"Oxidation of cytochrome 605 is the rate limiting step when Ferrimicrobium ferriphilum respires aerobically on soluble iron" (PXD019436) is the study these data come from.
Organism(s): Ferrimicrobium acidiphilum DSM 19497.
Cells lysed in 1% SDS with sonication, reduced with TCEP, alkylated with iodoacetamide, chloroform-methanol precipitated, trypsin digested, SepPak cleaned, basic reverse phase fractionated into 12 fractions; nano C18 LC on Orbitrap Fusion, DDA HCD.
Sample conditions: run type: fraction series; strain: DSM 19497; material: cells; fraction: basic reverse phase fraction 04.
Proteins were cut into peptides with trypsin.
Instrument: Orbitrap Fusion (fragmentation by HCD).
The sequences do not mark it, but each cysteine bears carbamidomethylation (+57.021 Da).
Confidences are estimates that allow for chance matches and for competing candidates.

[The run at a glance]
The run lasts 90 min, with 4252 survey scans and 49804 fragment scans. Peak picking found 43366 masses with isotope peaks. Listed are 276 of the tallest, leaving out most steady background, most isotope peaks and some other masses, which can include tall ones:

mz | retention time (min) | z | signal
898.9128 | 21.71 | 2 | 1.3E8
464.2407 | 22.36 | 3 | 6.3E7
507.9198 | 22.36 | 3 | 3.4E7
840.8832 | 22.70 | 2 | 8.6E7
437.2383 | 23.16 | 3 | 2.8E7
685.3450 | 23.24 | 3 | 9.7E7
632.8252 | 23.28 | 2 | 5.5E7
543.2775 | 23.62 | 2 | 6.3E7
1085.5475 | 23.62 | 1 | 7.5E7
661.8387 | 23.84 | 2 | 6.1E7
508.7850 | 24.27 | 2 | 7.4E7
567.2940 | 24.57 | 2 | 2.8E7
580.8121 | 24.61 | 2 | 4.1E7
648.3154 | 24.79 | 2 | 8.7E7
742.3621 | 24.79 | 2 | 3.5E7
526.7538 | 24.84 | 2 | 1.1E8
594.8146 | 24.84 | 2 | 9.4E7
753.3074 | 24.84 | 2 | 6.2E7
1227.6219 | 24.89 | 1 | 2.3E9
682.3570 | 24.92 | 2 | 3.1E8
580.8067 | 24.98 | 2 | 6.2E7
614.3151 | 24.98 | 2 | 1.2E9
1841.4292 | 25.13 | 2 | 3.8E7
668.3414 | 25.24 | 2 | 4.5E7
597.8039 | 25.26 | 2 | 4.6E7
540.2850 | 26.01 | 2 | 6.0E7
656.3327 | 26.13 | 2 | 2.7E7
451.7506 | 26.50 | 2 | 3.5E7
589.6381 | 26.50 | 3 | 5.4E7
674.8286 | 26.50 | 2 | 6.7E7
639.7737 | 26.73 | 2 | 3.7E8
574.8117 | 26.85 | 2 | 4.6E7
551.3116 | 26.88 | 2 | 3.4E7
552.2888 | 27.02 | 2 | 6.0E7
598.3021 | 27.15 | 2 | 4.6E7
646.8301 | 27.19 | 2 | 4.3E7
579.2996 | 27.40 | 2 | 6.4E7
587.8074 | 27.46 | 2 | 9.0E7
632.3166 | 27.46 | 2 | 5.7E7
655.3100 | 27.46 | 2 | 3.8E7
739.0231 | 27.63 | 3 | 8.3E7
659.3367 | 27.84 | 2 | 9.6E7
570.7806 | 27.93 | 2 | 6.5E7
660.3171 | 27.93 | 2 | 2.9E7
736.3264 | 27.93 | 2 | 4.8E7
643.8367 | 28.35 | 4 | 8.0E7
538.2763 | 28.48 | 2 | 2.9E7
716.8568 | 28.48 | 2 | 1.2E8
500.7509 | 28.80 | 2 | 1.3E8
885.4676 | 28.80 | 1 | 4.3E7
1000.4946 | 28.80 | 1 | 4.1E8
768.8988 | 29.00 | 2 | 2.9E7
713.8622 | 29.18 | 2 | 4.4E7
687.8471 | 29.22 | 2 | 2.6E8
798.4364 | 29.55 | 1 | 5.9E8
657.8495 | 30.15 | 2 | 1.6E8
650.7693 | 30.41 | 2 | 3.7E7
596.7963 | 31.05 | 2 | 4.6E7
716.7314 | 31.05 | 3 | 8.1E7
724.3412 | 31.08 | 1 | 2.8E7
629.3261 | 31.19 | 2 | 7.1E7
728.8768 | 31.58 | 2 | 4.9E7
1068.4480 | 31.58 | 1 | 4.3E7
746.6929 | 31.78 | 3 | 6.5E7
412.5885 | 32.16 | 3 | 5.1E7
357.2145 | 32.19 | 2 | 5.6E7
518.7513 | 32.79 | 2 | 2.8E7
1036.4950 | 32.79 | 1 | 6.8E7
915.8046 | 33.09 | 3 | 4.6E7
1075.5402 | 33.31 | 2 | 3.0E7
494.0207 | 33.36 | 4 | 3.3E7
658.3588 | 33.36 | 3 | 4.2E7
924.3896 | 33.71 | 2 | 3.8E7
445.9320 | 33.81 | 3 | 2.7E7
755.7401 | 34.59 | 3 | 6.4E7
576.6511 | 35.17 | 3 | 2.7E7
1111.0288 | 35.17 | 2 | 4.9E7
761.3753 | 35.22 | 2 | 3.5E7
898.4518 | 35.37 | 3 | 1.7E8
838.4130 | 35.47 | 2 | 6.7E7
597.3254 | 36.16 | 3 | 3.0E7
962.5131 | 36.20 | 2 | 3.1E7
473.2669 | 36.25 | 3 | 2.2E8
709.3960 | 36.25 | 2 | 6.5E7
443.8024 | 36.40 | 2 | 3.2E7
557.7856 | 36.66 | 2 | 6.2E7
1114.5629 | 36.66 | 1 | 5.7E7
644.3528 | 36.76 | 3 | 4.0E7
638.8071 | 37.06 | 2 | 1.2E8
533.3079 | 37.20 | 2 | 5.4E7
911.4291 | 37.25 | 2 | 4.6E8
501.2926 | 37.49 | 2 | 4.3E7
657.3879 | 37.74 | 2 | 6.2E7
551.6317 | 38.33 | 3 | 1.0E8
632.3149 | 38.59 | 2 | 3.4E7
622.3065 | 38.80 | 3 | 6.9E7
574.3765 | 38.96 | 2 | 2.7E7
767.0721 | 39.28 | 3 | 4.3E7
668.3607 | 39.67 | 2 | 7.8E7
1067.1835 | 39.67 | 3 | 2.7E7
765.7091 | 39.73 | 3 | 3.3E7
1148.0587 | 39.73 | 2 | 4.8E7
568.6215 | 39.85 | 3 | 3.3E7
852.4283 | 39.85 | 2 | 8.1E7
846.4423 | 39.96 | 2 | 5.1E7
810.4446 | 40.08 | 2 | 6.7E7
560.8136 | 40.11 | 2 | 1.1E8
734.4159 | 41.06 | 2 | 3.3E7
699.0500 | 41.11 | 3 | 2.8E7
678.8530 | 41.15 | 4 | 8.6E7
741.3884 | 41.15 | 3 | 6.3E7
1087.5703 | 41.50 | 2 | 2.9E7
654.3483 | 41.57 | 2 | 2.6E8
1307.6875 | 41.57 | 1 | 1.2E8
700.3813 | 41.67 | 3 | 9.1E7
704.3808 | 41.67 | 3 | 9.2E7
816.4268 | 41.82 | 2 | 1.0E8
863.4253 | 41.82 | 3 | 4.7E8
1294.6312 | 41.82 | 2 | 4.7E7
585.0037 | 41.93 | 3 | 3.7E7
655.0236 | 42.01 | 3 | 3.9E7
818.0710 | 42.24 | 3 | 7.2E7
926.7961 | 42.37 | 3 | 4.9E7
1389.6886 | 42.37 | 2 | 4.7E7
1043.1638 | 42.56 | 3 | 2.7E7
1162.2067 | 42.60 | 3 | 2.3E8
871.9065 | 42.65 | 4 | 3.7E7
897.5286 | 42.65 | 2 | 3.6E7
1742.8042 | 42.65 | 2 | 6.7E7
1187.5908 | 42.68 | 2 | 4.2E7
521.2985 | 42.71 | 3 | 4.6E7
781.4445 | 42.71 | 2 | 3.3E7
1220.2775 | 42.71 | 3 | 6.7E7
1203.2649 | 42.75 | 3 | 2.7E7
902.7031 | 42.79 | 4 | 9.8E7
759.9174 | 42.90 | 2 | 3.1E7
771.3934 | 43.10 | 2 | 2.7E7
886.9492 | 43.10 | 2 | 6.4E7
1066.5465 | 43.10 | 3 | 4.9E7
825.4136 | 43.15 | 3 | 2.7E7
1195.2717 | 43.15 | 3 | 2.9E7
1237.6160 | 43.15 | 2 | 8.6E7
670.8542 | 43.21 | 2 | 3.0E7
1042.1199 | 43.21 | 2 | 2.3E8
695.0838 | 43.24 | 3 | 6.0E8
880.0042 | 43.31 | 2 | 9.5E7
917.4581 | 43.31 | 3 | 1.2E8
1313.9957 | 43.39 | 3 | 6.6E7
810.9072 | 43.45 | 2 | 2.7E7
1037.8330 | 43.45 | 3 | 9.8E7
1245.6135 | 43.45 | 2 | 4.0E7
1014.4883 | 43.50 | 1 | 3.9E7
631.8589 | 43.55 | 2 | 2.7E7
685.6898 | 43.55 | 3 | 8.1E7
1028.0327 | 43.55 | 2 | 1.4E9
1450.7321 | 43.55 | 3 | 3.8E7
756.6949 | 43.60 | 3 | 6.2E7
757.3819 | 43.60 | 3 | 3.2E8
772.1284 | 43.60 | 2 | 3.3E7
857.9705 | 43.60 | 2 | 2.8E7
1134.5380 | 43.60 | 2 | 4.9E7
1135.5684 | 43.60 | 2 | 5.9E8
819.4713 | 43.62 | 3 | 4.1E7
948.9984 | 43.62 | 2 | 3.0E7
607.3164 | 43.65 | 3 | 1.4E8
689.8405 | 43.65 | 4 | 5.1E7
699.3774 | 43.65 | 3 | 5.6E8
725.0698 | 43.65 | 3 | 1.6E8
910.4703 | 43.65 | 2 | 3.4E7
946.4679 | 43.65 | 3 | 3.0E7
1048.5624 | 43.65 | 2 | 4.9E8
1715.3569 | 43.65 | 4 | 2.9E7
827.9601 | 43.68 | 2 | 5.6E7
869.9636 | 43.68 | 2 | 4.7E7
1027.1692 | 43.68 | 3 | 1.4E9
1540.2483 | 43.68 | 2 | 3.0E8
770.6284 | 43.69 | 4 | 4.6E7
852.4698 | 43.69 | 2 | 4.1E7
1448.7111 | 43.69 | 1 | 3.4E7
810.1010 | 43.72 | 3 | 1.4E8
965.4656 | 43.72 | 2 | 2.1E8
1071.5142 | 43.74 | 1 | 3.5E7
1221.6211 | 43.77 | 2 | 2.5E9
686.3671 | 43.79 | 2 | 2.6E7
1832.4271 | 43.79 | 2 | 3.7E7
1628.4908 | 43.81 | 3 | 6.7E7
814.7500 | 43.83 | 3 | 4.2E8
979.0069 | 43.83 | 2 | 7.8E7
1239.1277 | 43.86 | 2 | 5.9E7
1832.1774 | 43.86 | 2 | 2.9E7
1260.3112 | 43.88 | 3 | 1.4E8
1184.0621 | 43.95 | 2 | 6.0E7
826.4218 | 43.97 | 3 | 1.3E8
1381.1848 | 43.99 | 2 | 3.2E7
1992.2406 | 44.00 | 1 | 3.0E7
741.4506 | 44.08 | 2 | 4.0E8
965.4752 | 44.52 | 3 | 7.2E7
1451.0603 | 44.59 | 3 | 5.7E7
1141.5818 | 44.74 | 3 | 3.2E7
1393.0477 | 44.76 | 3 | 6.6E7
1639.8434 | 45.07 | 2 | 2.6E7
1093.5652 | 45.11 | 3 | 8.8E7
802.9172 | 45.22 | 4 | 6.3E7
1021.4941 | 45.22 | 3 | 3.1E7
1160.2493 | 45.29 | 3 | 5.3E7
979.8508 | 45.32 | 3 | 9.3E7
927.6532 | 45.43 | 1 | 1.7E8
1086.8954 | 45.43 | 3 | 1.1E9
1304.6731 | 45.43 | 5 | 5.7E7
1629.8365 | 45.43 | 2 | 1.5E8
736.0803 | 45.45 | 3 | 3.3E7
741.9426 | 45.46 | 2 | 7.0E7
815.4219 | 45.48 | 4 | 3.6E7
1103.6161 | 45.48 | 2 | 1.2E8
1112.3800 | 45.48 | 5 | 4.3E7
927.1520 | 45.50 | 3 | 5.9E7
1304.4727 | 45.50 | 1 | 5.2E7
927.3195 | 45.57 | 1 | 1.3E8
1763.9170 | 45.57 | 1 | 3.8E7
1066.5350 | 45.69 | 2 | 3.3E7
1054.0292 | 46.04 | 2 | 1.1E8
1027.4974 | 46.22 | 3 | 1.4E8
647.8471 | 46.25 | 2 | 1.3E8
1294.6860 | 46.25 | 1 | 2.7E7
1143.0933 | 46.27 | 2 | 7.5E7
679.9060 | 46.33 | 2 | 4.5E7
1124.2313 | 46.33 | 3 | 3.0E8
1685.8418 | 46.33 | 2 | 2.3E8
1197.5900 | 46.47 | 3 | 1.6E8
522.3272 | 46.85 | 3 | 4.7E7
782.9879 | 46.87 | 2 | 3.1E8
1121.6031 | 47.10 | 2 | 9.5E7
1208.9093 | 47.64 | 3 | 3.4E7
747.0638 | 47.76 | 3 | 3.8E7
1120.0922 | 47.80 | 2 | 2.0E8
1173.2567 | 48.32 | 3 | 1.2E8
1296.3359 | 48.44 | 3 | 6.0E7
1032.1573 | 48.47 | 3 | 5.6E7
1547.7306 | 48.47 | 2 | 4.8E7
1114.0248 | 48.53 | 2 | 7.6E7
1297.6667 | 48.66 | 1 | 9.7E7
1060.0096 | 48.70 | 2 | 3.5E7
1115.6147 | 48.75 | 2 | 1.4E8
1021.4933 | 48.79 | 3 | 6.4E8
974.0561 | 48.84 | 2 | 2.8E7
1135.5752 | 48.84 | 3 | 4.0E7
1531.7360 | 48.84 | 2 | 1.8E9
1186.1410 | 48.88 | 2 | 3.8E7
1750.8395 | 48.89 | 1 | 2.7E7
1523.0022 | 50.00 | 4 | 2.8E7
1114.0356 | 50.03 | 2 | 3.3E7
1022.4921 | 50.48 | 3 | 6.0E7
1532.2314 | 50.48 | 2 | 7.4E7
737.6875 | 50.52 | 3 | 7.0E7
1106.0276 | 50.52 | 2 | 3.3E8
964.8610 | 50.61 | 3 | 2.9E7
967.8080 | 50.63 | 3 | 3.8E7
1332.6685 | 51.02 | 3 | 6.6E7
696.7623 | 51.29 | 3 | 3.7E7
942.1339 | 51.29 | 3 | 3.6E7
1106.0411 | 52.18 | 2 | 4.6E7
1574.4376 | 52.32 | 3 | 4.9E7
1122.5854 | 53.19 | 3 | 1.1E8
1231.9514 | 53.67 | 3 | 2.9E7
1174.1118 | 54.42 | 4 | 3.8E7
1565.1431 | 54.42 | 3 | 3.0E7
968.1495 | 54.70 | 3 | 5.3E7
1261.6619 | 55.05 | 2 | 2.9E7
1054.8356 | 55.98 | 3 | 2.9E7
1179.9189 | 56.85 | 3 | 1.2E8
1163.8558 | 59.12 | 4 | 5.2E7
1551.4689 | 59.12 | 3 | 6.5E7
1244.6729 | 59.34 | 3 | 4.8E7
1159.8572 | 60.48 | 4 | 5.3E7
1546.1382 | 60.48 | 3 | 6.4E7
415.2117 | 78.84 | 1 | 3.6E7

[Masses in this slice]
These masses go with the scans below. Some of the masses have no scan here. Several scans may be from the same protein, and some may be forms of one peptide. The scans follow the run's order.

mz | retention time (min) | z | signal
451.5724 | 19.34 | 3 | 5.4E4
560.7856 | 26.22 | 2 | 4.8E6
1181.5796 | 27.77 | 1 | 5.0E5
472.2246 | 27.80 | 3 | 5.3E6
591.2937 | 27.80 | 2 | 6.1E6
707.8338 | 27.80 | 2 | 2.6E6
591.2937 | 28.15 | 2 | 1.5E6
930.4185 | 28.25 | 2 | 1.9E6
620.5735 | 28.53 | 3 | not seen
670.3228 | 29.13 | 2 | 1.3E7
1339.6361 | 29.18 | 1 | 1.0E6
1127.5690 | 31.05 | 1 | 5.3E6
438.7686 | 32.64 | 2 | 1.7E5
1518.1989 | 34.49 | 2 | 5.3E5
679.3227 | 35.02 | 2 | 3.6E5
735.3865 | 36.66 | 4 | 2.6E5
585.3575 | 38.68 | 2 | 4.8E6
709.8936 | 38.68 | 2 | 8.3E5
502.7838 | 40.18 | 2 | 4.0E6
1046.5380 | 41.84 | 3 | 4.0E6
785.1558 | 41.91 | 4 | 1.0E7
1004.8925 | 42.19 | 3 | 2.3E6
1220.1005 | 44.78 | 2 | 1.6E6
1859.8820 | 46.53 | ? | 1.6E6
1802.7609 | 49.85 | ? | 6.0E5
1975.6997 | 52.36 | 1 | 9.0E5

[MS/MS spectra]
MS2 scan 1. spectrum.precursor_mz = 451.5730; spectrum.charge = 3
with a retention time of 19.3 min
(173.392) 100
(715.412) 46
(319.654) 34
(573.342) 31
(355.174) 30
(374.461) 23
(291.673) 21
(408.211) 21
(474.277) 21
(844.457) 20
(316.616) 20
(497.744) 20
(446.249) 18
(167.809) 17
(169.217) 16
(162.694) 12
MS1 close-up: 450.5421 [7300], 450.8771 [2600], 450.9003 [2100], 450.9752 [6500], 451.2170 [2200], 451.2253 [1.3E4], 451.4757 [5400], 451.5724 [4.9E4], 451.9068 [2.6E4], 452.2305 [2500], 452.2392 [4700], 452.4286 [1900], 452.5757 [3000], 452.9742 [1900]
Peak annotations: [(319.65, "b6^2+"), (355.17, "b7^2+"), (408.21, "b4"), (497.74, "b10^2+"), (573.34, "y5"), (715.41, "y7"), (844.46, "y8")]
Proposed peptides: {"RGGHTEAAVDLAR": 0.99}
Source protein: Riboflavin biosynthesis protein RibBA (ribBA, A0A0D8FSS6)

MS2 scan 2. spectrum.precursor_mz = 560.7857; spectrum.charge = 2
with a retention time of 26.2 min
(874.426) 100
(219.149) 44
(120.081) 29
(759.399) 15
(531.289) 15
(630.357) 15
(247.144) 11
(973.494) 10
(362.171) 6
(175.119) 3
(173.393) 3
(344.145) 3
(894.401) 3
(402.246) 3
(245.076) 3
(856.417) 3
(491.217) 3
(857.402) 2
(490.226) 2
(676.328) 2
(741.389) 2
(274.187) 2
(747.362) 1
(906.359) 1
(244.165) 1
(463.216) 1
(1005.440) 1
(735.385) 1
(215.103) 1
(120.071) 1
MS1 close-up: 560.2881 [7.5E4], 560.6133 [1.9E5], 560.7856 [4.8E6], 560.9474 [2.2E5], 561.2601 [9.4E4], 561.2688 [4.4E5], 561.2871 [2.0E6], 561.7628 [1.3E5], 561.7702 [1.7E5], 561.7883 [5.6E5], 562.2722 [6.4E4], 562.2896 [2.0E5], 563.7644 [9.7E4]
Peak annotations: [(120.08, "immonium F"), (175.12, "y1"), (215.10, "VD internal"), (219.15, "a2"), (245.08, "DE internal"), (247.14, "b2"), (274.19, "y2"), (344.15, "VDE internal"), (362.17, "b3"), (402.25, "y3"), (463.22, "a4"), (491.22, "b4"), (531.29, "y4"), (630.36, "y5"), (741.39, "y6-H2O"), (759.40, "y6"), (856.42, "y7-H2O"), (857.40, "y7-NH3"), (874.43, "y7"), (973.49, "y8")]
Proposed peptides: {"FVDEVEQVR": 0.99}
Source protein: Proline iminopeptidase (fpaP, A0A0D8FUQ1)

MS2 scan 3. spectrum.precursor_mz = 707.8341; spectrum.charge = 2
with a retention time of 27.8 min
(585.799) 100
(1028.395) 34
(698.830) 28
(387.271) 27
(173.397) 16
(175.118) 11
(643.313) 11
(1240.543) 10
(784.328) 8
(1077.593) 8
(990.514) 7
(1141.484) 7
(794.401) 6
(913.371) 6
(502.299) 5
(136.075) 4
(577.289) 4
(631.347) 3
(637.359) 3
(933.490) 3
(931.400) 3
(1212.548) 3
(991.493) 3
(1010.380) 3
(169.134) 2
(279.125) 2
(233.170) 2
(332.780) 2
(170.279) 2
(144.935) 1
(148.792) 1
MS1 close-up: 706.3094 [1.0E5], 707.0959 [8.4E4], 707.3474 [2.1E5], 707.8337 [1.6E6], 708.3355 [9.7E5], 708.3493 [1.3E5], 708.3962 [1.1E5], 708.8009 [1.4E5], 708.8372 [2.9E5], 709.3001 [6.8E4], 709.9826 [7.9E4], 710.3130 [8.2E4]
Peak annotations: [(136.08, "immonium Y"), (175.12, "y1"), (387.27, "y3"), (502.30, "y4"), (577.29, "y9-NH3^2+"), (585.80, "y9^2+"), (631.35, "y5"), (643.31, "y10^2+"), (698.83, "prec-H2O^2+"), (784.33, "b6"), (794.40, "y6"), (913.37, "b7"), (933.49, "y7-NH3"), (1010.38, "b8-H2O"), (1028.40, "b8"), (1141.48, "b9"), (1212.55, "a10"), (1240.54, "b10")]
Proposed peptides: {"EDYGRYEDIVR": 0.99}
Source protein: Trehalase (FEAC_05640, A0A0D8FX71)

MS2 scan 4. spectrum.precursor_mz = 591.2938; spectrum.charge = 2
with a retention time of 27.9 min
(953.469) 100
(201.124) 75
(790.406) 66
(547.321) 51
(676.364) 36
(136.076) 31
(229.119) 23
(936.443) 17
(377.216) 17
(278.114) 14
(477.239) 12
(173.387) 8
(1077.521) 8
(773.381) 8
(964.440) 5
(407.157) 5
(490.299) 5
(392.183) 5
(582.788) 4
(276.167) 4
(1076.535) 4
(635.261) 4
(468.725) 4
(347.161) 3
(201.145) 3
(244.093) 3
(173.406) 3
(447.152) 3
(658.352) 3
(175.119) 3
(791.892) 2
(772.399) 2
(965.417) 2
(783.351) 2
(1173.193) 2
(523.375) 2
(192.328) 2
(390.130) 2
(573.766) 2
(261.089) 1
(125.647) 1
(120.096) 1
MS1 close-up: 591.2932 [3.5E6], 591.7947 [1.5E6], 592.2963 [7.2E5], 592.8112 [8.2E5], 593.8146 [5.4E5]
Peak annotations: [(136.08, "immonium Y"), (175.12, "y1"), (201.12, "a2"), (229.12, "b2"), (244.09, "NQ(deam) internal"), (276.17, "y2"), (278.11, "YN internal"), (377.22, "y3"), (392.18, "b3"), (407.16, "YNQ(deam) internal"), (468.73, "y8-NH3^2+"), (477.24, "y8^2+"), (490.30, "y4"), (547.32, "y5"), (658.35, "y6-H2O"), (676.36, "y6"), (772.40, "y7-H2O"), (773.38, "y7-NH3"), (790.41, "y7"), (936.44, "y8-NH3"), (953.47, "y8")]
Proposed peptides: {"DIYNQ(deam)GLTTR": 0.99}
Source protein: Serine proteasec (FEAC_10990, A0A0D8FY13)

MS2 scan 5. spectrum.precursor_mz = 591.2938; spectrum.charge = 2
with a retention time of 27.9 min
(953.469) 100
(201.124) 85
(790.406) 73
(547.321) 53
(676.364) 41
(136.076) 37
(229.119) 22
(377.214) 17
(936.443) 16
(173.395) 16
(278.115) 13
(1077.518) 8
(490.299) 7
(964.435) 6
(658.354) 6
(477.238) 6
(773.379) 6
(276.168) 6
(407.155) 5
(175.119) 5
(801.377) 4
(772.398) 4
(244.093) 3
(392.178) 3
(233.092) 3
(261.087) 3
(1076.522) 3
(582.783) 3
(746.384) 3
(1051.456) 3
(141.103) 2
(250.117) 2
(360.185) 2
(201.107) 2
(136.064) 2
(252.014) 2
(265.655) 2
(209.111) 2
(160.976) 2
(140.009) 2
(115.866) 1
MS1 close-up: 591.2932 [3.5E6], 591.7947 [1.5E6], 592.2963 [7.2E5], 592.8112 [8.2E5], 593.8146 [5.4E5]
Same precursor as scan 4 and at about the same time. The peaks in common include scan 4's y2, y3, y4, y5, y6, y7, y8 and y8^2+.
Peak annotations: [(136.08, "immonium Y"), (175.12, "y1"), (201.12, "a2"), (229.12, "b2"), (244.09, "NQ(deam) internal"), (250.12, "YN-CO internal"), (276.17, "y2"), (278.12, "YN internal"), (360.19, "y3-NH3"), (377.21, "y3"), (392.18, "b3"), (407.16, "YNQ(deam) internal"), (477.24, "y8^2+"), (490.30, "y4"), (547.32, "y5"), (582.78, "prec-NH3^2+"), (658.35, "y6-H2O"), (676.36, "y6"), (772.40, "y7-H2O"), (773.38, "y7-NH3"), (790.41, "y7"), (936.44, "y8-NH3"), (953.47, "y8")]
Proposed peptides: {"DIYNQ(deam)GLTTR": 0.99}
Source protein: Serine proteasec (FEAC_10990, A0A0D8FY13)

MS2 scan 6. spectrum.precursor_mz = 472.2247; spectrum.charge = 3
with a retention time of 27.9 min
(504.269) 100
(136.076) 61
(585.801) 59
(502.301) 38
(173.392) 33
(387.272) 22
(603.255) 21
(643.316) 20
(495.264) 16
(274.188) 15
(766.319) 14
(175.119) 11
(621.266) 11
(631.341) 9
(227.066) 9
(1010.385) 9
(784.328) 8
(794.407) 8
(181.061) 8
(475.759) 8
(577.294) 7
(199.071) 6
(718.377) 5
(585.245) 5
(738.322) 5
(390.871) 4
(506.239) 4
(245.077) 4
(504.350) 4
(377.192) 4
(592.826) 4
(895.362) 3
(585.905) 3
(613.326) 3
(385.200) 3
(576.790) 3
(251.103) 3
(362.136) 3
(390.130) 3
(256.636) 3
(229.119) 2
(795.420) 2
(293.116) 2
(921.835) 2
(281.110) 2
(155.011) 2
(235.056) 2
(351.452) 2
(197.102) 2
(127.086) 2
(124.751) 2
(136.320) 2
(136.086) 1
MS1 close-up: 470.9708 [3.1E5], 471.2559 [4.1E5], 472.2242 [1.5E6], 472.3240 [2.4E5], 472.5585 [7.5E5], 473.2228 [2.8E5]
Same neutral mass as scan 3, at another charge and at about the same time. Recurring here: that scan's b6, y1, y3, y4, y5, y6, y9^2+ and y10^2+.
Peak annotations: [(136.08, "immonium Y"), (175.12, "y1"), (227.07, "b2-H2O"), (229.12, "DI internal"), (245.08, "b2"), (274.19, "y2"), (293.12, "YE internal"), (377.19, "YGR internal"), (387.27, "y3"), (390.13, "b3-H2O"), (390.87, "y9^3+"), (475.76, "y7^2+"), (495.26, "y8-H2O^2+"), (502.30, "y4"), (504.27, "y8^2+"), (506.24, "GRYE internal"), (576.79, "y9-H2O^2+"), (585.80, "y9^2+"), (603.26, "b5-H2O"), (621.27, "b5"), (631.34, "y5"), (643.32, "y10^2+"), (766.32, "b6-H2O"), (784.33, "b6"), (794.41, "y6"), (895.36, "b7-H2O"), (1010.39, "b8-H2O")]
Proposed peptides: {"EDYGRYEDIVR": 0.99}
Source protein: Trehalase (FEAC_05640, A0A0D8FX71)

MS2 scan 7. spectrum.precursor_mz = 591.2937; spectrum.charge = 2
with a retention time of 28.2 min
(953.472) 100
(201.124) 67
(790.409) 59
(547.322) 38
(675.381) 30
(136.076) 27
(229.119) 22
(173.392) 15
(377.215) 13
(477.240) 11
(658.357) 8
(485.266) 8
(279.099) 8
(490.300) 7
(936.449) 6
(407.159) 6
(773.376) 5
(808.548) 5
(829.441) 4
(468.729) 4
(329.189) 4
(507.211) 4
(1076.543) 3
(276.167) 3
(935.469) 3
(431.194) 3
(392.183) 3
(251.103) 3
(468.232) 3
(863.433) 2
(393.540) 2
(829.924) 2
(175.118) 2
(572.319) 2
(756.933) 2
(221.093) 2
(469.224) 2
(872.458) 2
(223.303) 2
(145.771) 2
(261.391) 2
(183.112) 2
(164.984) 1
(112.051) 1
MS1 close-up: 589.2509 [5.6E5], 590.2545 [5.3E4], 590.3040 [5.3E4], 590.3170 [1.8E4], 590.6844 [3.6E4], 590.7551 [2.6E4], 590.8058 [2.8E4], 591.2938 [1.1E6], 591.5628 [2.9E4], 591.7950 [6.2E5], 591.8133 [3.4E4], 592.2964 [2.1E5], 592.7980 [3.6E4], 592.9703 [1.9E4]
Same precursor as scan 4 and at about the same time. A modification may sit on another residue here, which would move the fragments between the two sites. Recurring here: scan 4's y1, y2, y3, y4, y5, y7, y8 and y8^2+.
Peak annotations: [(136.08, "immonium Y"), (175.12, "y1"), (201.12, "a2"), (229.12, "b2"), (251.10, "YN(deam)-CO internal"), (276.17, "y2"), (279.10, "YN(deam) internal"), (329.19, "y6-H2O^2+"), (377.22, "y3"), (392.18, "b3"), (407.16, "YN(deam)Q internal"), (468.23, "y8-H2O^2+"), (468.73, "y8-NH3^2+"), (477.24, "y8^2+"), (490.30, "y4"), (507.21, "b4"), (547.32, "y5"), (658.36, "y6-NH3"), (675.38, "y6"), (773.38, "y7-NH3"), (790.41, "y7"), (935.47, "y8-H2O"), (936.45, "y8-NH3"), (953.47, "y8")]
Proposed peptides: {"DIYN(deam)QGLTTR": 0.99}
Source protein: Serine proteasec (FEAC_10990, A0A0D8FY13)

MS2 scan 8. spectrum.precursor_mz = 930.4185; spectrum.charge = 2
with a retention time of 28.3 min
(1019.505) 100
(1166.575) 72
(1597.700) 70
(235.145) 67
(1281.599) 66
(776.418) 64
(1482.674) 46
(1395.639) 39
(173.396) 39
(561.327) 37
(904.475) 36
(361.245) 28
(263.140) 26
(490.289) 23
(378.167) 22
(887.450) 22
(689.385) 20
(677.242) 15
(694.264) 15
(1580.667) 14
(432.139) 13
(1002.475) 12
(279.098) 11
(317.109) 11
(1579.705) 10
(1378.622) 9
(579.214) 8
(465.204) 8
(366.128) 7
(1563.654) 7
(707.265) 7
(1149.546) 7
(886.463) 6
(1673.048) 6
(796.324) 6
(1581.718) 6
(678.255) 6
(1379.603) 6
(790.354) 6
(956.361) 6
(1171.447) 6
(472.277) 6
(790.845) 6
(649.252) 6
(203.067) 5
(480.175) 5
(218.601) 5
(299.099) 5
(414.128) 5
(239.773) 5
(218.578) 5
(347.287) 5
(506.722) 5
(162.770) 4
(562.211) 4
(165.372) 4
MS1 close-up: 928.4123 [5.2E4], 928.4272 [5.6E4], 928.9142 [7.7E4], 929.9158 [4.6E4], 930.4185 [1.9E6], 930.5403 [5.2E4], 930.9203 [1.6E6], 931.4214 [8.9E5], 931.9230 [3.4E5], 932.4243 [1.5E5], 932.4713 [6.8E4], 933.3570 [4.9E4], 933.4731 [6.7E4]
Peak annotations: [(203.07, "DS internal"), (235.15, "a2"), (263.14, "b2"), (279.10, "YD internal"), (299.10, "DSN-H2O internal"), (317.11, "DSN internal"), (361.25, "y3"), (366.13, "YDS internal"), (378.17, "b3"), (432.14, "DSND internal"), (465.20, "b4"), (472.28, "y4-H2O"), (480.18, "YDSN internal"), (490.29, "y4"), (561.33, "y5"), (562.21, "b5-NH3"), (677.24, "b6-NH3"), (689.39, "y6"), (694.26, "b6"), (776.42, "y7"), (790.35, "y14-H2O^2+"), (790.85, "y14-NH3^2+"), (886.46, "y8-H2O"), (887.45, "y8-NH3"), (904.48, "y8"), (956.36, "b8"), (1002.48, "y9-NH3"), (1019.51, "y9"), (1149.55, "y10-NH3"), (1166.58, "y10"), (1171.45, "b10"), (1281.60, "y11"), (1378.62, "y12-NH3"), (1395.64, "y12"), (1482.67, "y13"), (1579.71, "y14-H2O"), (1580.67, "y14-NH3"), (1597.70, "y14")]
Proposed peptides: {"VYDSNDFDQSQAETLK": 0.99}
Source protein: Leucine-specific-binding protein (livK, A0A0D8FQH3)

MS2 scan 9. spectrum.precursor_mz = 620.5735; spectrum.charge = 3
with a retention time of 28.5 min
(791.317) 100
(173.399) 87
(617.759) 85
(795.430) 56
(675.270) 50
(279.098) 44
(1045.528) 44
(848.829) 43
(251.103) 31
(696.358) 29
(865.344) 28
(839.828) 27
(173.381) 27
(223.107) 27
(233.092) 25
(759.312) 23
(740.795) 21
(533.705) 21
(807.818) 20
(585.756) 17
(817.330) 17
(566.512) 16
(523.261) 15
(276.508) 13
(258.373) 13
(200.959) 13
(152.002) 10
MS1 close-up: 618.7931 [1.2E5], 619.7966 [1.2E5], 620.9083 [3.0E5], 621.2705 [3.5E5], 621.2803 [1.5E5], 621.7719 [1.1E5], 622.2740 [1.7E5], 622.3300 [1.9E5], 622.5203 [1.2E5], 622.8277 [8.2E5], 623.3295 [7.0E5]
Peak annotations: [(251.10, "a2"), (279.10, "b2"), (533.71, "y8^2+"), (585.76, "y10-CH4SO^2+"), (617.76, "y10^2+"), (675.27, "y11^2+"), (740.80, "y12^2+"), (759.31, "y13-CH4SO^2+"), (791.32, "y13^2+"), (839.83, "y14-H2O^2+"), (848.83, "y14^2+")]
Proposed peptides: {"YDTMDPAHM(ox)EMMSER": 0.35, "YDTMDPAHMEM(ox)MSER": 0.30, "YDTMDPAHMEMM(ox)SER": 0.20}
Source protein: Proline iminopeptidase (fpaP, A0A0D8FUQ1)

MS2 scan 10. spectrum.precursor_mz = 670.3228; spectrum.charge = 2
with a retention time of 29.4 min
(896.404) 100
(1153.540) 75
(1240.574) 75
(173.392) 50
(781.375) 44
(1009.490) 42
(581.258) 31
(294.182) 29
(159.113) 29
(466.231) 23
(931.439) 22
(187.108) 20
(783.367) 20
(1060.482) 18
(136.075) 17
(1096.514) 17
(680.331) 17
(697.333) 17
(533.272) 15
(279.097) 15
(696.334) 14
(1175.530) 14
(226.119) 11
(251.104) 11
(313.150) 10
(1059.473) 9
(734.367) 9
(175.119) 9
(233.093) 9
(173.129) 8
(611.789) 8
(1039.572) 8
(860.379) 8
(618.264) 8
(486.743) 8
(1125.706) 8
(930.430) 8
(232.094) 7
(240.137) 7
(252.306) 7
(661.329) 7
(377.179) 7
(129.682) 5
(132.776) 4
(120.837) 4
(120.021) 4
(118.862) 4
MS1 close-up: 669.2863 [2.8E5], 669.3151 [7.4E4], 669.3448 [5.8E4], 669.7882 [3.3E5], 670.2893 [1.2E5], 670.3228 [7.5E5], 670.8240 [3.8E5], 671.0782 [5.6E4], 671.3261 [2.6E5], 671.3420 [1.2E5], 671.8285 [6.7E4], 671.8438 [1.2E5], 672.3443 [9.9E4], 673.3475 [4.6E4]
Peak annotations: [(159.11, "a2"), (187.11, "b2"), (226.12, "b3-H2O"), (232.09, "SGS internal"), (294.18, "y2"), (313.15, "b4-H2O"), (466.23, "y4"), (581.26, "y5"), (611.79, "y12-H2O^2+"), (680.33, "y6"), (781.38, "y7"), (896.40, "y8"), (931.44, "b10"), (1009.49, "y9"), (1096.51, "y10"), (1153.54, "y11"), (1175.53, "b12-H2O"), (1240.57, "y12")]
Proposed peptides: {"VSGSLN(deam)TVDGN(deam)FK": 0.99}
Source protein: Leucine-specific-binding protein (livK, A0A0D8FQH3)

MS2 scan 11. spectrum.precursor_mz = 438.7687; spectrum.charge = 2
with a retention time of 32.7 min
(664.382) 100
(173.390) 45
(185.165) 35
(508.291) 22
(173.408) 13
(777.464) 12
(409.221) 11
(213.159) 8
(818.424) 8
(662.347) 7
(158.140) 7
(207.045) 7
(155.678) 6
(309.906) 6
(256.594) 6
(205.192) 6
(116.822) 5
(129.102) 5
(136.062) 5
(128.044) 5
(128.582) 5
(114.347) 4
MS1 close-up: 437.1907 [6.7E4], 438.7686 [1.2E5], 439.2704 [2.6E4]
Peak annotations: [(185.17, "a2"), (213.16, "b2"), (409.22, "y3"), (508.29, "y4"), (664.38, "y6"), (777.46, "y7")]
Proposed peptides: {"VLGVVFSR": 0.98}
Source protein: Serine proteasec (FEAC_10990, A0A0D8FY13)

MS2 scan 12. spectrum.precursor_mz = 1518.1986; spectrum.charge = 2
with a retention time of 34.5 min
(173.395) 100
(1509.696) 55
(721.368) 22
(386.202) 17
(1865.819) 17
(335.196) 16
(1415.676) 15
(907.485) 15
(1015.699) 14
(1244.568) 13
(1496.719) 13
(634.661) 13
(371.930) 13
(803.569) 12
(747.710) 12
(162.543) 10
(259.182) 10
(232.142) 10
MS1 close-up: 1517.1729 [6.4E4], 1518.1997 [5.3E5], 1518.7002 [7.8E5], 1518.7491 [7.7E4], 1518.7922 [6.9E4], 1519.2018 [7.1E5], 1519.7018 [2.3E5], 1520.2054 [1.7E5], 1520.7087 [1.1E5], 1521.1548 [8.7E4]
Peak annotations: [(335.20, "y3"), (386.20, "b4"), (721.37, "y7"), (907.49, "y9"), (1509.70, "y14")]
Proposed peptides: {"SGLQYTYTYATNYSHNYTSVSEGLTSK": 0.60}
Source protein: Leucine-specific-binding protein (livK, A0A0D8FQH3), if the peptide is right

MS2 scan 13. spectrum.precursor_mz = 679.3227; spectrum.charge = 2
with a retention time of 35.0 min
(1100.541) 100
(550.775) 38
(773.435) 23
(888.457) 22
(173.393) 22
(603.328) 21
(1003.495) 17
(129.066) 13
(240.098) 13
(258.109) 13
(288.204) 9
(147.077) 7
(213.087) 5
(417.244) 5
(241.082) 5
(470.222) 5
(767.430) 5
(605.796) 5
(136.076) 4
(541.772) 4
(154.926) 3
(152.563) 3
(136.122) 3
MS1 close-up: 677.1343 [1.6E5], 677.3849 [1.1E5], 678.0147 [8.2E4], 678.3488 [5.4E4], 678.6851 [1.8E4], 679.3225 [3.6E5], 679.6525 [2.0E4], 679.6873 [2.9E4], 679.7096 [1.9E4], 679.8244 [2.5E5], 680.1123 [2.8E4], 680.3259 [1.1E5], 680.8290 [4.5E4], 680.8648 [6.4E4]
Peak annotations: [(213.09, "PD internal"), (240.10, "b2-H2O"), (241.08, "b2-NH3"), (258.11, "b2"), (288.20, "y2"), (417.24, "y3"), (541.77, "y9-H2O^2+"), (550.78, "y9^2+"), (603.33, "y4"), (605.80, "y10-H2O^2+"), (773.44, "y6"), (888.46, "y7"), (1003.50, "y8"), (1100.54, "y9")]
Proposed peptides: {"EQPDDGIWEIR": 0.99}
Source protein: Trehalase (FEAC_05640, A0A0D8FX71)

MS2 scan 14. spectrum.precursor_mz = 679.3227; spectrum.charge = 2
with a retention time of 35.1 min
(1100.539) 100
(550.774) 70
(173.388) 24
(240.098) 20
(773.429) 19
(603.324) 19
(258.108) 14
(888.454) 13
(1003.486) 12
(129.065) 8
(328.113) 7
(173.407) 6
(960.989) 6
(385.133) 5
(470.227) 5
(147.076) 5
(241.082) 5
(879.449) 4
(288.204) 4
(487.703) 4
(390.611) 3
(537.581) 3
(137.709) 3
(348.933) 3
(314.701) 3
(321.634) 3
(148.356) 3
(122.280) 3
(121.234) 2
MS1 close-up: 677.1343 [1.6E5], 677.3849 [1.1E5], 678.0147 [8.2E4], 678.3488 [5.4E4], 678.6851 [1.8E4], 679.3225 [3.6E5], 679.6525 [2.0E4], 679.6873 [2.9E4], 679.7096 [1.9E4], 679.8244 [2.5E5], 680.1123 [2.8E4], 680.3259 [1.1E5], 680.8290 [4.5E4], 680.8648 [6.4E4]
Same precursor as scan 13 and at about the same time. The peaks in common include that scan's b2, y2, y4, y6, y7, y8, y9 and y9^2+.
Peak annotations: [(240.10, "b2-H2O"), (241.08, "b2-NH3"), (258.11, "b2"), (288.20, "y2"), (328.11, "PDD internal"), (385.13, "PDDG internal"), (550.77, "y9^2+"), (603.32, "y4"), (773.43, "y6"), (888.45, "y7"), (1003.49, "y8"), (1100.54, "y9")]
Proposed peptides: {"EQPDDGIWEIR": 0.99}
Source protein: Trehalase (FEAC_05640, A0A0D8FX71)

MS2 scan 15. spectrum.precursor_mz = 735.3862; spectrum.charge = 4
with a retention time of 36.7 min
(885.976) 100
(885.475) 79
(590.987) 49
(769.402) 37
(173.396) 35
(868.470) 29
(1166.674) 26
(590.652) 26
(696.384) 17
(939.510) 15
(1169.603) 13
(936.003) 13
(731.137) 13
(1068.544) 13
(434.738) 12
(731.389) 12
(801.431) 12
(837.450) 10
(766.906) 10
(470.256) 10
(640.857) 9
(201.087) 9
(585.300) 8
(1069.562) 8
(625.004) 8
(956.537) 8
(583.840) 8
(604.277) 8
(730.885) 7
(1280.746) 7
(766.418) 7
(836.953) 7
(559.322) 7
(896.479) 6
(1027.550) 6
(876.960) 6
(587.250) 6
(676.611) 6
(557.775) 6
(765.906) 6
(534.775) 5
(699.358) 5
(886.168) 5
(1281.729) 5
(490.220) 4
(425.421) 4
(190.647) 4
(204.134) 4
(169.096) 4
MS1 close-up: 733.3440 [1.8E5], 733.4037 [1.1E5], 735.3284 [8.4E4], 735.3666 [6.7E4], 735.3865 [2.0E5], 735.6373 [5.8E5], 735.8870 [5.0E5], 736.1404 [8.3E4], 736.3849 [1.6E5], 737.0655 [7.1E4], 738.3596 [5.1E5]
Peak annotations: [(169.10, "PA internal"), (201.09, "AE internal"), (204.13, "y2"), (434.74, "b9^2+"), (470.26, "b10^2+"), (534.78, "b11^2+"), (559.32, "y7"), (583.84, "y12^2+"), (585.30, "b12^2+"), (590.65, "y18^3+"), (590.99, "y18^3+ iso1"), (604.28, "PAASYN internal"), (640.86, "y13^2+"), (696.38, "y8"), (730.89, "prec-H2O^4+"), (731.14, "prec-NH3^4+"), (731.39, "prec-NH3^4+ iso1"), (765.91, "y15^2+"), (769.40, "b8"), (801.43, "y16^2+"), (836.95, "y17^2+"), (837.45, "y17^2+ iso1"), (868.47, "b9"), (876.96, "y18-NH3^2+"), (885.48, "y18^2+"), (885.98, "y18^2+ iso1"), (936.00, "y19^2+"), (939.51, "b10"), (956.54, "y10"), (1068.54, "b11"), (1166.67, "y12"), (1169.60, "b12")]
Proposed peptides: {"FAHAASLAVAETPAASYNPLFIHGGAGLGK": 0.90}
Source protein: Chromosomal replication initiator protein DnaA (dnaA1, A0A0D8FTJ1)

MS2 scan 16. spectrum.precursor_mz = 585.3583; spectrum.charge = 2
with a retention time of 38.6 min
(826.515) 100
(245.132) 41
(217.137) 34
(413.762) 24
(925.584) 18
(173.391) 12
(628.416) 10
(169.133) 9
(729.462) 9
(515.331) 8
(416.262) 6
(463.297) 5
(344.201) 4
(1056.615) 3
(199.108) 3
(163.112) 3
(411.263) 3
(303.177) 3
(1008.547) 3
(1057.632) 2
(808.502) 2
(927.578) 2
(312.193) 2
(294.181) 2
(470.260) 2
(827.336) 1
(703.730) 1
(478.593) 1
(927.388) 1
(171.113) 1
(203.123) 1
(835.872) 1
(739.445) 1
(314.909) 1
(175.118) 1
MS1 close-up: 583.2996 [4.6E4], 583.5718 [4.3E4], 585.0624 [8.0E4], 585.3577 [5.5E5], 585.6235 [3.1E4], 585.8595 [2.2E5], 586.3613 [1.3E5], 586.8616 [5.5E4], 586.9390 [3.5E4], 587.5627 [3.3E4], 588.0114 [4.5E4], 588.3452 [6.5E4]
Peak annotations: [(171.11, "IG internal"), (175.12, "y1"), (199.11, "PT internal"), (217.14, "a2"), (245.13, "b2"), (294.18, "PTL-H2O internal"), (303.18, "y3"), (312.19, "PTL internal"), (344.20, "b3"), (411.26, "VPTL internal"), (413.76, "y8^2+"), (416.26, "y4"), (463.30, "y9^2+"), (515.33, "y5"), (628.42, "y6"), (729.46, "y7"), (808.50, "y8-H2O"), (826.52, "y8"), (925.58, "y9")]
Proposed peptides: {"IMVPTLVIGAR": 0.99}
Source protein: Proline iminopeptidase (fpaP, A0A0D8FUQ1)

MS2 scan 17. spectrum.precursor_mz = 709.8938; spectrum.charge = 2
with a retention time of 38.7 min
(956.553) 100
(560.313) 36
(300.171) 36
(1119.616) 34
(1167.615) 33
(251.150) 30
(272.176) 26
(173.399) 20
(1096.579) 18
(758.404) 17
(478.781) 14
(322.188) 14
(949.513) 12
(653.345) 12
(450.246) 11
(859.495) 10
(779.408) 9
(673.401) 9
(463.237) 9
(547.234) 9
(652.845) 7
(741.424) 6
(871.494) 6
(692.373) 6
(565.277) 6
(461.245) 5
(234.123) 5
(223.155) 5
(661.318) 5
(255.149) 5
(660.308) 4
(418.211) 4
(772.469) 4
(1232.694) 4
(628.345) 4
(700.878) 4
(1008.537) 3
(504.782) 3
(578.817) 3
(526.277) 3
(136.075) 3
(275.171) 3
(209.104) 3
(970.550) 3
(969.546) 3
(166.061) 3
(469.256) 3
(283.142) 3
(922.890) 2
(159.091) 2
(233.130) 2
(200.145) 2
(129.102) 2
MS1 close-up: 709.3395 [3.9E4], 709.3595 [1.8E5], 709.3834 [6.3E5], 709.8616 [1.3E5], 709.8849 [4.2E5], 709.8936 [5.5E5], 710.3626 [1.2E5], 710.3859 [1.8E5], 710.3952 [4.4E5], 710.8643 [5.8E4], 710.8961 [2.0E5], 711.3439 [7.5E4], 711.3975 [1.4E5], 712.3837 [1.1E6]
Peak annotations: [(136.08, "immonium Y"), (159.09, "immonium W"), (272.18, "a2"), (300.17, "b2"), (461.25, "y4"), (463.24, "b3"), (478.78, "y9^2+"), (560.31, "y5"), (673.40, "y6"), (700.88, "prec-H2O^2+"), (772.47, "y7"), (859.50, "y8"), (956.55, "y9"), (1119.62, "y10"), (1232.69, "y11")]
Proposed peptides: {"WLYPSVIVASQR": 0.99}
Source protein: Phosphoribosylglycinamide formyltransferase (purN, A0A0D8FTW5)

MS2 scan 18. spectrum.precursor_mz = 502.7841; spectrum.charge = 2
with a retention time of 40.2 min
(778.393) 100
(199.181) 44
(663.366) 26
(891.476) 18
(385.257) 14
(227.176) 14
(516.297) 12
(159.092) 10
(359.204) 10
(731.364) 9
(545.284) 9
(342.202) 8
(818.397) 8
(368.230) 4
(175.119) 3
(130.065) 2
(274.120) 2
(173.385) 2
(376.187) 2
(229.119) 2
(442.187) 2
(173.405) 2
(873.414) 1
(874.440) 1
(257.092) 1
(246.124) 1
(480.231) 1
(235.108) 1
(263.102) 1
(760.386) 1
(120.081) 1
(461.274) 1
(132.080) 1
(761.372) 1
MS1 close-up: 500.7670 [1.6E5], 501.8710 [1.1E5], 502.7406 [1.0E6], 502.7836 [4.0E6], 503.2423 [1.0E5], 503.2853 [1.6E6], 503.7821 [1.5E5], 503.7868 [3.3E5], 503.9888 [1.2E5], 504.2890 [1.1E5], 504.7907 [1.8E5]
Peak annotations: [(120.08, "immonium F"), (175.12, "y1"), (199.18, "a2"), (227.18, "b2"), (229.12, "LD internal"), (235.11, "DF-CO internal"), (263.10, "DF internal"), (342.20, "b3"), (368.23, "y3-NH3"), (376.19, "LDF internal"), (385.26, "y3"), (516.30, "y4"), (663.37, "y5"), (760.39, "y6-H2O"), (761.37, "y6-NH3"), (778.39, "y6"), (891.48, "y7")]
Proposed peptides: {"LLDFMPIR": 0.99}
Source protein: Trehalase (FEAC_05640, A0A0D8FX71)
Likely co-fragmented peptide: WSWWPSR, charge 2, m/z 502.74; its peaks: b2 274.12, y3 359.20, y4 545.28, y5 731.36, y6 818.40

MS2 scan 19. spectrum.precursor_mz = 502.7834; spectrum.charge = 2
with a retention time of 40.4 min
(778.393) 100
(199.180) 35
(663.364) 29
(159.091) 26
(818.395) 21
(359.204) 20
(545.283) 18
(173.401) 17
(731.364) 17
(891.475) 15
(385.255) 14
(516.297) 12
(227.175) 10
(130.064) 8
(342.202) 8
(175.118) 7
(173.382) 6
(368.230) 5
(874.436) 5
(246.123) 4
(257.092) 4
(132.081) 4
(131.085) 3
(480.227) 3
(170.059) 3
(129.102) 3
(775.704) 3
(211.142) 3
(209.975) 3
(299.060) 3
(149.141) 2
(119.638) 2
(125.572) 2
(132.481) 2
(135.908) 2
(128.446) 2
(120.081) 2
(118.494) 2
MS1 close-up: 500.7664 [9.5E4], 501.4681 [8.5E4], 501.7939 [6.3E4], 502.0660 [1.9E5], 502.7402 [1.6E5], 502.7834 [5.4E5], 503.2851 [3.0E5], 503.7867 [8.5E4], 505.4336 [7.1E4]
Same precursor as scan 18 and at about the same time. Shared peaks include scan 18's b2, b3, y1, y3, y4, y5, y6 and y7.
Peak annotations: [(120.08, "immonium F"), (175.12, "y1"), (199.18, "a2"), (227.18, "b2"), (342.20, "b3"), (368.23, "y3-NH3"), (385.26, "y3"), (516.30, "y4"), (663.36, "y5"), (778.39, "y6"), (891.48, "y7")]
Proposed peptides: {"LLDFMPIR": 0.99}
Source protein: Trehalase (FEAC_05640, A0A0D8FX71)
Likely co-fragmented peptide: WSWWPSR, charge 2, m/z 502.74; its peaks: y3 359.20, y4 545.28, y5 731.36, y6 818.40

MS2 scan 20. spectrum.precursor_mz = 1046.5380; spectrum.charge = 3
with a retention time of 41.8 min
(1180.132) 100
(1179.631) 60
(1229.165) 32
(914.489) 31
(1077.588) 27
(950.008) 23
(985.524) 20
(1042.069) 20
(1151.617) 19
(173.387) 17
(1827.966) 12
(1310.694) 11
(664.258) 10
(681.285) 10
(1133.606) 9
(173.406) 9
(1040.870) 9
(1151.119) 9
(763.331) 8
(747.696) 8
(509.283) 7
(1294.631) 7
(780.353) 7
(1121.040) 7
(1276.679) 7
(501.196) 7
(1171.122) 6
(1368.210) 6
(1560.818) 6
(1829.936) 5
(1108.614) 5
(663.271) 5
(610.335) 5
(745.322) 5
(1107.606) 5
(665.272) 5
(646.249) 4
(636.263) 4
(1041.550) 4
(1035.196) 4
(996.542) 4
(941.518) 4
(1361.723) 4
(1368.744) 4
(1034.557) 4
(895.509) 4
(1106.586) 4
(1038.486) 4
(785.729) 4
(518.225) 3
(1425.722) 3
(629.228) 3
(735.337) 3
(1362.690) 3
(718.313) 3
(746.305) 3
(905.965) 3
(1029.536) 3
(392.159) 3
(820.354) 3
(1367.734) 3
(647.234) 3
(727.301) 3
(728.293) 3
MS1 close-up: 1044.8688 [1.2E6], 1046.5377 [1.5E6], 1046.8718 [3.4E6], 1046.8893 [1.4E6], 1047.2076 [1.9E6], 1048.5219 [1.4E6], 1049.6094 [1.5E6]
Peak annotations: [(392.16, "NNY internal"), (501.20, "b5-NH3"), (509.28, "y4"), (518.23, "b5"), (610.34, "y5"), (663.27, "b6-H2O"), (664.26, "b6-NH3"), (681.29, "b6"), (763.33, "b7-NH3"), (780.35, "b7"), (820.35, "b8-NH3"), (895.51, "y8"), (905.97, "y17-NH3^2+"), (914.49, "y17^2+"), (950.01, "y18^2+"), (985.52, "y19^2+"), (996.54, "y9"), (1040.87, "prec-NH3^3+"), (1042.07, "y20^2+"), (1077.59, "y21^2+"), (1133.61, "y10"), (1151.12, "y22^2+"), (1151.62, "y22^2+ iso1"), (1171.12, "y23-NH3^2+"), (1179.63, "y23^2+"), (1180.13, "y23^2+ iso1"), (1229.17, "y24^2+"), (1310.69, "y25^2+"), (1361.72, "y12"), (1367.73, "y26^2+"), (1560.82, "y14"), (1827.97, "y17")]
Proposed peptides: {"STTNNYVGFALAAPAVAQEVHTALTTPQHK": 0.99}
Source protein: Serine proteasec (FEAC_10990, A0A0D8FY13)

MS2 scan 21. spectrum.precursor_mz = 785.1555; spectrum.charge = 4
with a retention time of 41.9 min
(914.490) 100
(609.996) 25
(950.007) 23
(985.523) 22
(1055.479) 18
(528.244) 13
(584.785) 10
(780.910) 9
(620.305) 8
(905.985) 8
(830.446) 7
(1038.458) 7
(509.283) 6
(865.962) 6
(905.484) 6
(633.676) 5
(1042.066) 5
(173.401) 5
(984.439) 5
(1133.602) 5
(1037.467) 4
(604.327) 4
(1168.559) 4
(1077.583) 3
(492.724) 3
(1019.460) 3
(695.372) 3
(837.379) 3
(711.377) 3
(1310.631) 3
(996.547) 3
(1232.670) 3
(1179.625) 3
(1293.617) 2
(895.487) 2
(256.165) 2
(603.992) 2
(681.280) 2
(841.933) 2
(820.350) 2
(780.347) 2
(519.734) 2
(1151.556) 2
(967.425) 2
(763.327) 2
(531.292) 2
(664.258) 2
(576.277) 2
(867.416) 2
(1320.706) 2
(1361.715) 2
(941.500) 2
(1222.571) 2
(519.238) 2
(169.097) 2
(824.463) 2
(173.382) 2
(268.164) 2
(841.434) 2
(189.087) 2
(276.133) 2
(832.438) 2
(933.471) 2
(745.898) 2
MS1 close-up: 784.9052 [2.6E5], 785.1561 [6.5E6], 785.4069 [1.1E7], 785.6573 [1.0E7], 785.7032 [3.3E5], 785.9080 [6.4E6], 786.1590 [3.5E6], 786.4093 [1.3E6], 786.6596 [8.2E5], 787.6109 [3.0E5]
Same neutral mass as scan 20, at another charge and at about the same time. Shared peaks include scan 20's y10, y12, y17^2+, y18^2+, y19^2+, y20^2+, y21^2+ and y23^2+.
Peak annotations: [(169.10, "AP internal"), (189.09, "b2"), (256.17, "ALA internal"), (268.16, "PAV internal"), (276.13, "GFA internal"), (509.28, "y4"), (610.00, "y17^3+"), (633.68, "y18^3+"), (664.26, "b6-NH3"), (681.28, "b6"), (711.38, "y6"), (763.33, "b7-NH3"), (780.35, "b7"), (780.91, "y14^2+"), (820.35, "b8-NH3"), (824.46, "y7"), (830.45, "y15^2+"), (837.38, "b8"), (865.96, "y16^2+"), (895.49, "y8"), (905.48, "y17-H2O^2+"), (905.99, "y17-NH3^2+"), (914.49, "y17^2+"), (941.50, "y18-NH3^2+"), (950.01, "y18^2+"), (967.43, "b9-NH3"), (984.44, "b9"), (985.52, "y19^2+"), (996.55, "y9"), (1037.47, "b10-H2O"), (1038.46, "b10-NH3"), (1042.07, "y20^2+"), (1055.48, "b10"), (1077.58, "y21^2+"), (1133.60, "y10"), (1168.56, "b11"), (1179.63, "y23^2+"), (1222.57, "b12-NH3"), (1232.67, "y11"), (1293.62, "b13-NH3"), (1310.63, "b13"), (1361.72, "y12")]
Proposed peptides: {"STTNNYVGFALAAPAVAQEVHTALTTPQHK": 0.99}
Source protein: Serine proteasec (FEAC_10990, A0A0D8FY13)

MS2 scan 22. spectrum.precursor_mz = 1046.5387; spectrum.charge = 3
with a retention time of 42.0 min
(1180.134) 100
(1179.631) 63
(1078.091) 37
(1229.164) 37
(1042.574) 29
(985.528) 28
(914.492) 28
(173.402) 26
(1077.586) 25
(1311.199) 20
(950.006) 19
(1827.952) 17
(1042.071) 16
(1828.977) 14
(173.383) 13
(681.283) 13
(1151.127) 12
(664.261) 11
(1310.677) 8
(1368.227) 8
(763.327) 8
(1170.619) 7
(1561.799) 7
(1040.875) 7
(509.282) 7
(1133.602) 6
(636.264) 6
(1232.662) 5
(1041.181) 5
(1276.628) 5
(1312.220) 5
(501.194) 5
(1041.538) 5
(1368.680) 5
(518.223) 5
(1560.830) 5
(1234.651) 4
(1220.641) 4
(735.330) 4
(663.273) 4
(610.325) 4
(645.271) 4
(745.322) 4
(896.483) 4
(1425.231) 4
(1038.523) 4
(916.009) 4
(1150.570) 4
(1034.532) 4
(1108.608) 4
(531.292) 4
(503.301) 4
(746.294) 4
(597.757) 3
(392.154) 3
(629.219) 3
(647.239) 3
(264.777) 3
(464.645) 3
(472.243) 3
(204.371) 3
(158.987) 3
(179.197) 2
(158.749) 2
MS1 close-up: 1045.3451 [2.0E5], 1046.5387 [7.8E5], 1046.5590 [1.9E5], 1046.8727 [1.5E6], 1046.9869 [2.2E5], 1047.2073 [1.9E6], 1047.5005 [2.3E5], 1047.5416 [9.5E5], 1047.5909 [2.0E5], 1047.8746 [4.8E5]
The same neutral mass as scan 21, in a different charge state and at about the same time. Shared peaks include scan 21's y10, y11, y17^2+, y18^2+, y19^2+, y20^2+, y21^2+ and y23^2+.
Peak annotations: [(392.15, "NNY internal"), (501.19, "b5-NH3"), (509.28, "y4"), (518.22, "b5"), (610.33, "y5"), (663.27, "b6-H2O"), (664.26, "b6-NH3"), (681.28, "b6"), (763.33, "b7-NH3"), (914.49, "y17^2+"), (950.01, "y18^2+"), (985.53, "y19^2+"), (1040.88, "prec-NH3^3+"), (1042.07, "y20^2+"), (1042.57, "y20^2+ iso1"), (1077.59, "y21^2+"), (1078.09, "y21^2+ iso1"), (1133.60, "y10"), (1150.57, "b11-H2O"), (1151.13, "y22^2+"), (1170.62, "y23-H2O^2+"), (1179.63, "y23^2+"), (1180.13, "y23^2+ iso1"), (1220.64, "y24-NH3^2+"), (1229.16, "y24^2+"), (1232.66, "y11"), (1310.68, "y25^2+"), (1560.83, "y14"), (1827.95, "y17")]
Proposed peptides: {"STTNNYVGFALAAPAVAQEVHTALTTPQHK": 0.90}
Source protein: Serine proteasec (FEAC_10990, A0A0D8FY13)

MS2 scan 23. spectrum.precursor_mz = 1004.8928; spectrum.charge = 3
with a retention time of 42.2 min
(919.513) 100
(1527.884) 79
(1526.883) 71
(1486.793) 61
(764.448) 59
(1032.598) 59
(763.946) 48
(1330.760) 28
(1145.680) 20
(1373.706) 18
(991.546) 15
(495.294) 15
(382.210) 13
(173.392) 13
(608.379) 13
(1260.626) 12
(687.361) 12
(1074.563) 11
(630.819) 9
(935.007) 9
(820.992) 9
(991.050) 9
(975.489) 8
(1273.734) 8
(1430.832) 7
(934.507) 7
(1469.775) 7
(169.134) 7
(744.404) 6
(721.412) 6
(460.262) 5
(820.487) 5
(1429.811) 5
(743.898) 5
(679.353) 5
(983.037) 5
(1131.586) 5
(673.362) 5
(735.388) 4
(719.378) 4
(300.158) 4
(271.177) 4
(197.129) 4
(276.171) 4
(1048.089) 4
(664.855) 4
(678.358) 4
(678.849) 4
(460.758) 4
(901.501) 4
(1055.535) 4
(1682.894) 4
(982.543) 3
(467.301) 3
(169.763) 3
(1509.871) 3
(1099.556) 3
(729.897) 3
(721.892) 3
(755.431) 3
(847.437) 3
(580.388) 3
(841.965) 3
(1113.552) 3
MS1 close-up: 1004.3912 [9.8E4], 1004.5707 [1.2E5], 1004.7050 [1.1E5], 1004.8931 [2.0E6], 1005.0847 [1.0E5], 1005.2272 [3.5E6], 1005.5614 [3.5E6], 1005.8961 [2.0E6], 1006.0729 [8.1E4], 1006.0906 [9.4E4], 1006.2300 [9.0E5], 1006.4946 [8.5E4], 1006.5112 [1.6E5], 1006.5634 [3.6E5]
Peak annotations: [(169.13, "PV-CO internal"), (197.13, "PV internal"), (276.17, "b2"), (300.16, "GEL internal"), (382.21, "PVGQ internal"), (460.26, "y9^2+"), (495.29, "PVGQI internal"), (608.38, "PVGQIL internal"), (630.82, "b12^2+"), (678.36, "b13-H2O^2+"), (678.85, "b13-NH3^2+"), (679.35, "b13-NH3^2+ iso1"), (687.36, "b13^2+"), (719.38, "b6"), (721.41, "y7"), (735.39, "b14-NH3^2+"), (743.90, "b14^2+"), (744.40, "b14^2+ iso1"), (755.43, "y15-NH3^2+"), (763.95, "y15^2+"), (764.45, "y15^2+ iso1"), (820.49, "y16^2+"), (820.99, "y16^2+ iso1"), (841.97, "b16^2+"), (847.44, "b8"), (901.50, "y9-H2O"), (919.51, "y9"), (934.51, "b18^2+"), (935.01, "b18^2+ iso1"), (975.49, "b9"), (982.54, "b19-NH3^2+"), (983.04, "b19-NH3^2+ iso1"), (991.05, "b19^2+"), (991.55, "b19^2+ iso1"), (1032.60, "y10"), (1074.56, "b10"), (1131.59, "b11"), (1145.68, "y11"), (1260.63, "b12"), (1273.73, "y12"), (1330.76, "y13"), (1373.71, "b13"), (1429.81, "y14"), (1469.78, "b14-NH3"), (1486.79, "b14"), (1509.87, "y15-NH3"), (1526.88, "y15"), (1527.88, "y15 iso1"), (1682.89, "b16")]
Proposed peptides: {"FKINSEGAQVGELLPVGQILPTSTSVSLK": 0.99}
Source protein: Leucine-specific-binding protein (livK, A0A0D8FQH3)

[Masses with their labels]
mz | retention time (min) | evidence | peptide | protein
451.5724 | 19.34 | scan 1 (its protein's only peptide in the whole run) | RGGHTEAAVDLAR | ribBA (rests on one peptide)
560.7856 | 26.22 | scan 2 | FVDEVEQVR | fpaP
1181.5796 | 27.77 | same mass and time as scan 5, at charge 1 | DIYNQ(deam)GLTTR | Serine proteasec (A0A0D8FY13)
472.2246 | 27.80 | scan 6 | EDYGRYEDIVR | Trehalase (A0A0D8FX71)
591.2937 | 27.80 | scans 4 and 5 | DIYNQ(deam)GLTTR | Serine proteasec (A0A0D8FY13)
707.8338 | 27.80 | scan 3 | EDYGRYEDIVR | Trehalase (A0A0D8FX71)
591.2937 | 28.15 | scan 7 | DIYN(deam)QGLTTR | Serine proteasec (A0A0D8FY13)
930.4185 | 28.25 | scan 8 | VYDSNDFDQSQAETLK | livK
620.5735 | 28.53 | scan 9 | YDTMDPAHM(ox)EMMSER (site uncertain) | fpaP
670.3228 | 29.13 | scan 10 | VSGSLN(deam)TVDGN(deam)FK | livK
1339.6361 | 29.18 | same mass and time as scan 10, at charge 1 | VSGSLN(deam)TVDGN(deam)FK | livK
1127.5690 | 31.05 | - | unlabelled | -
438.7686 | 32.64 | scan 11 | VLGVVFSR | Serine proteasec (A0A0D8FY13)
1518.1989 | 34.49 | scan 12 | SGLQYTYTYATNYSHNYTSVSEGLTSK (uncertain) | livK, if the peptide is right
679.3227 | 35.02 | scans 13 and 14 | EQPDDGIWEIR | Trehalase (A0A0D8FX71)
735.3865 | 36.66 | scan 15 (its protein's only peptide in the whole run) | FAHAASLAVAETPAASYNPLFIHGGAGLGK | dnaA1 (rests on one peptide)
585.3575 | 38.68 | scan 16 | IMVPTLVIGAR | fpaP
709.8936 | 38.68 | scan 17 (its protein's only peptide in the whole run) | WLYPSVIVASQR | purN (rests on one peptide)
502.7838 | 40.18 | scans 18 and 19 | LLDFMPIR | Trehalase (A0A0D8FX71)
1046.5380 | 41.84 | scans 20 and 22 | STTNNYVGFALAAPAVAQEVHTALTTPQHK | Serine proteasec (A0A0D8FY13)
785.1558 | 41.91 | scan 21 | STTNNYVGFALAAPAVAQEVHTALTTPQHK | Serine proteasec (A0A0D8FY13)
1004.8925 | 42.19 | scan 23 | FKINSEGAQVGELLPVGQILPTSTSVSLK | livK
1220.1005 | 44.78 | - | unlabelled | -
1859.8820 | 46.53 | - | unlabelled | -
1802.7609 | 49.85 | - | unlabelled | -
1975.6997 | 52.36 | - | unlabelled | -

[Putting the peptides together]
- Scans 2, 9 and 16: 3 peptides of Proline iminopeptidase (fpaP, A0A0D8FUQ1). These scans cover residues 101-109 and 257-282 of its 319 residues.
- Scans 3, 6, 13, 14, 18 and 19: 3 peptides of Trehalase (FEAC_05640, A0A0D8FX71). These scans cover residues 87-94, 212-222 and 382-392 of its 595 residues.
- Scans 4, 5, 7, 11, 20, 21 and 22: 3 peptides of Serine proteasec (FEAC_10990, A0A0D8FY13). These scans cover residues 322-331 and 356-393 of its 401 residues.
- Scans 8, 10 and 23: 3 peptides of Leucine-specific-binding protein (livK, A0A0D8FQH3). These scans cover residues 191-206 and 365-404 of its 421 residues. Scan 12 may belong here too.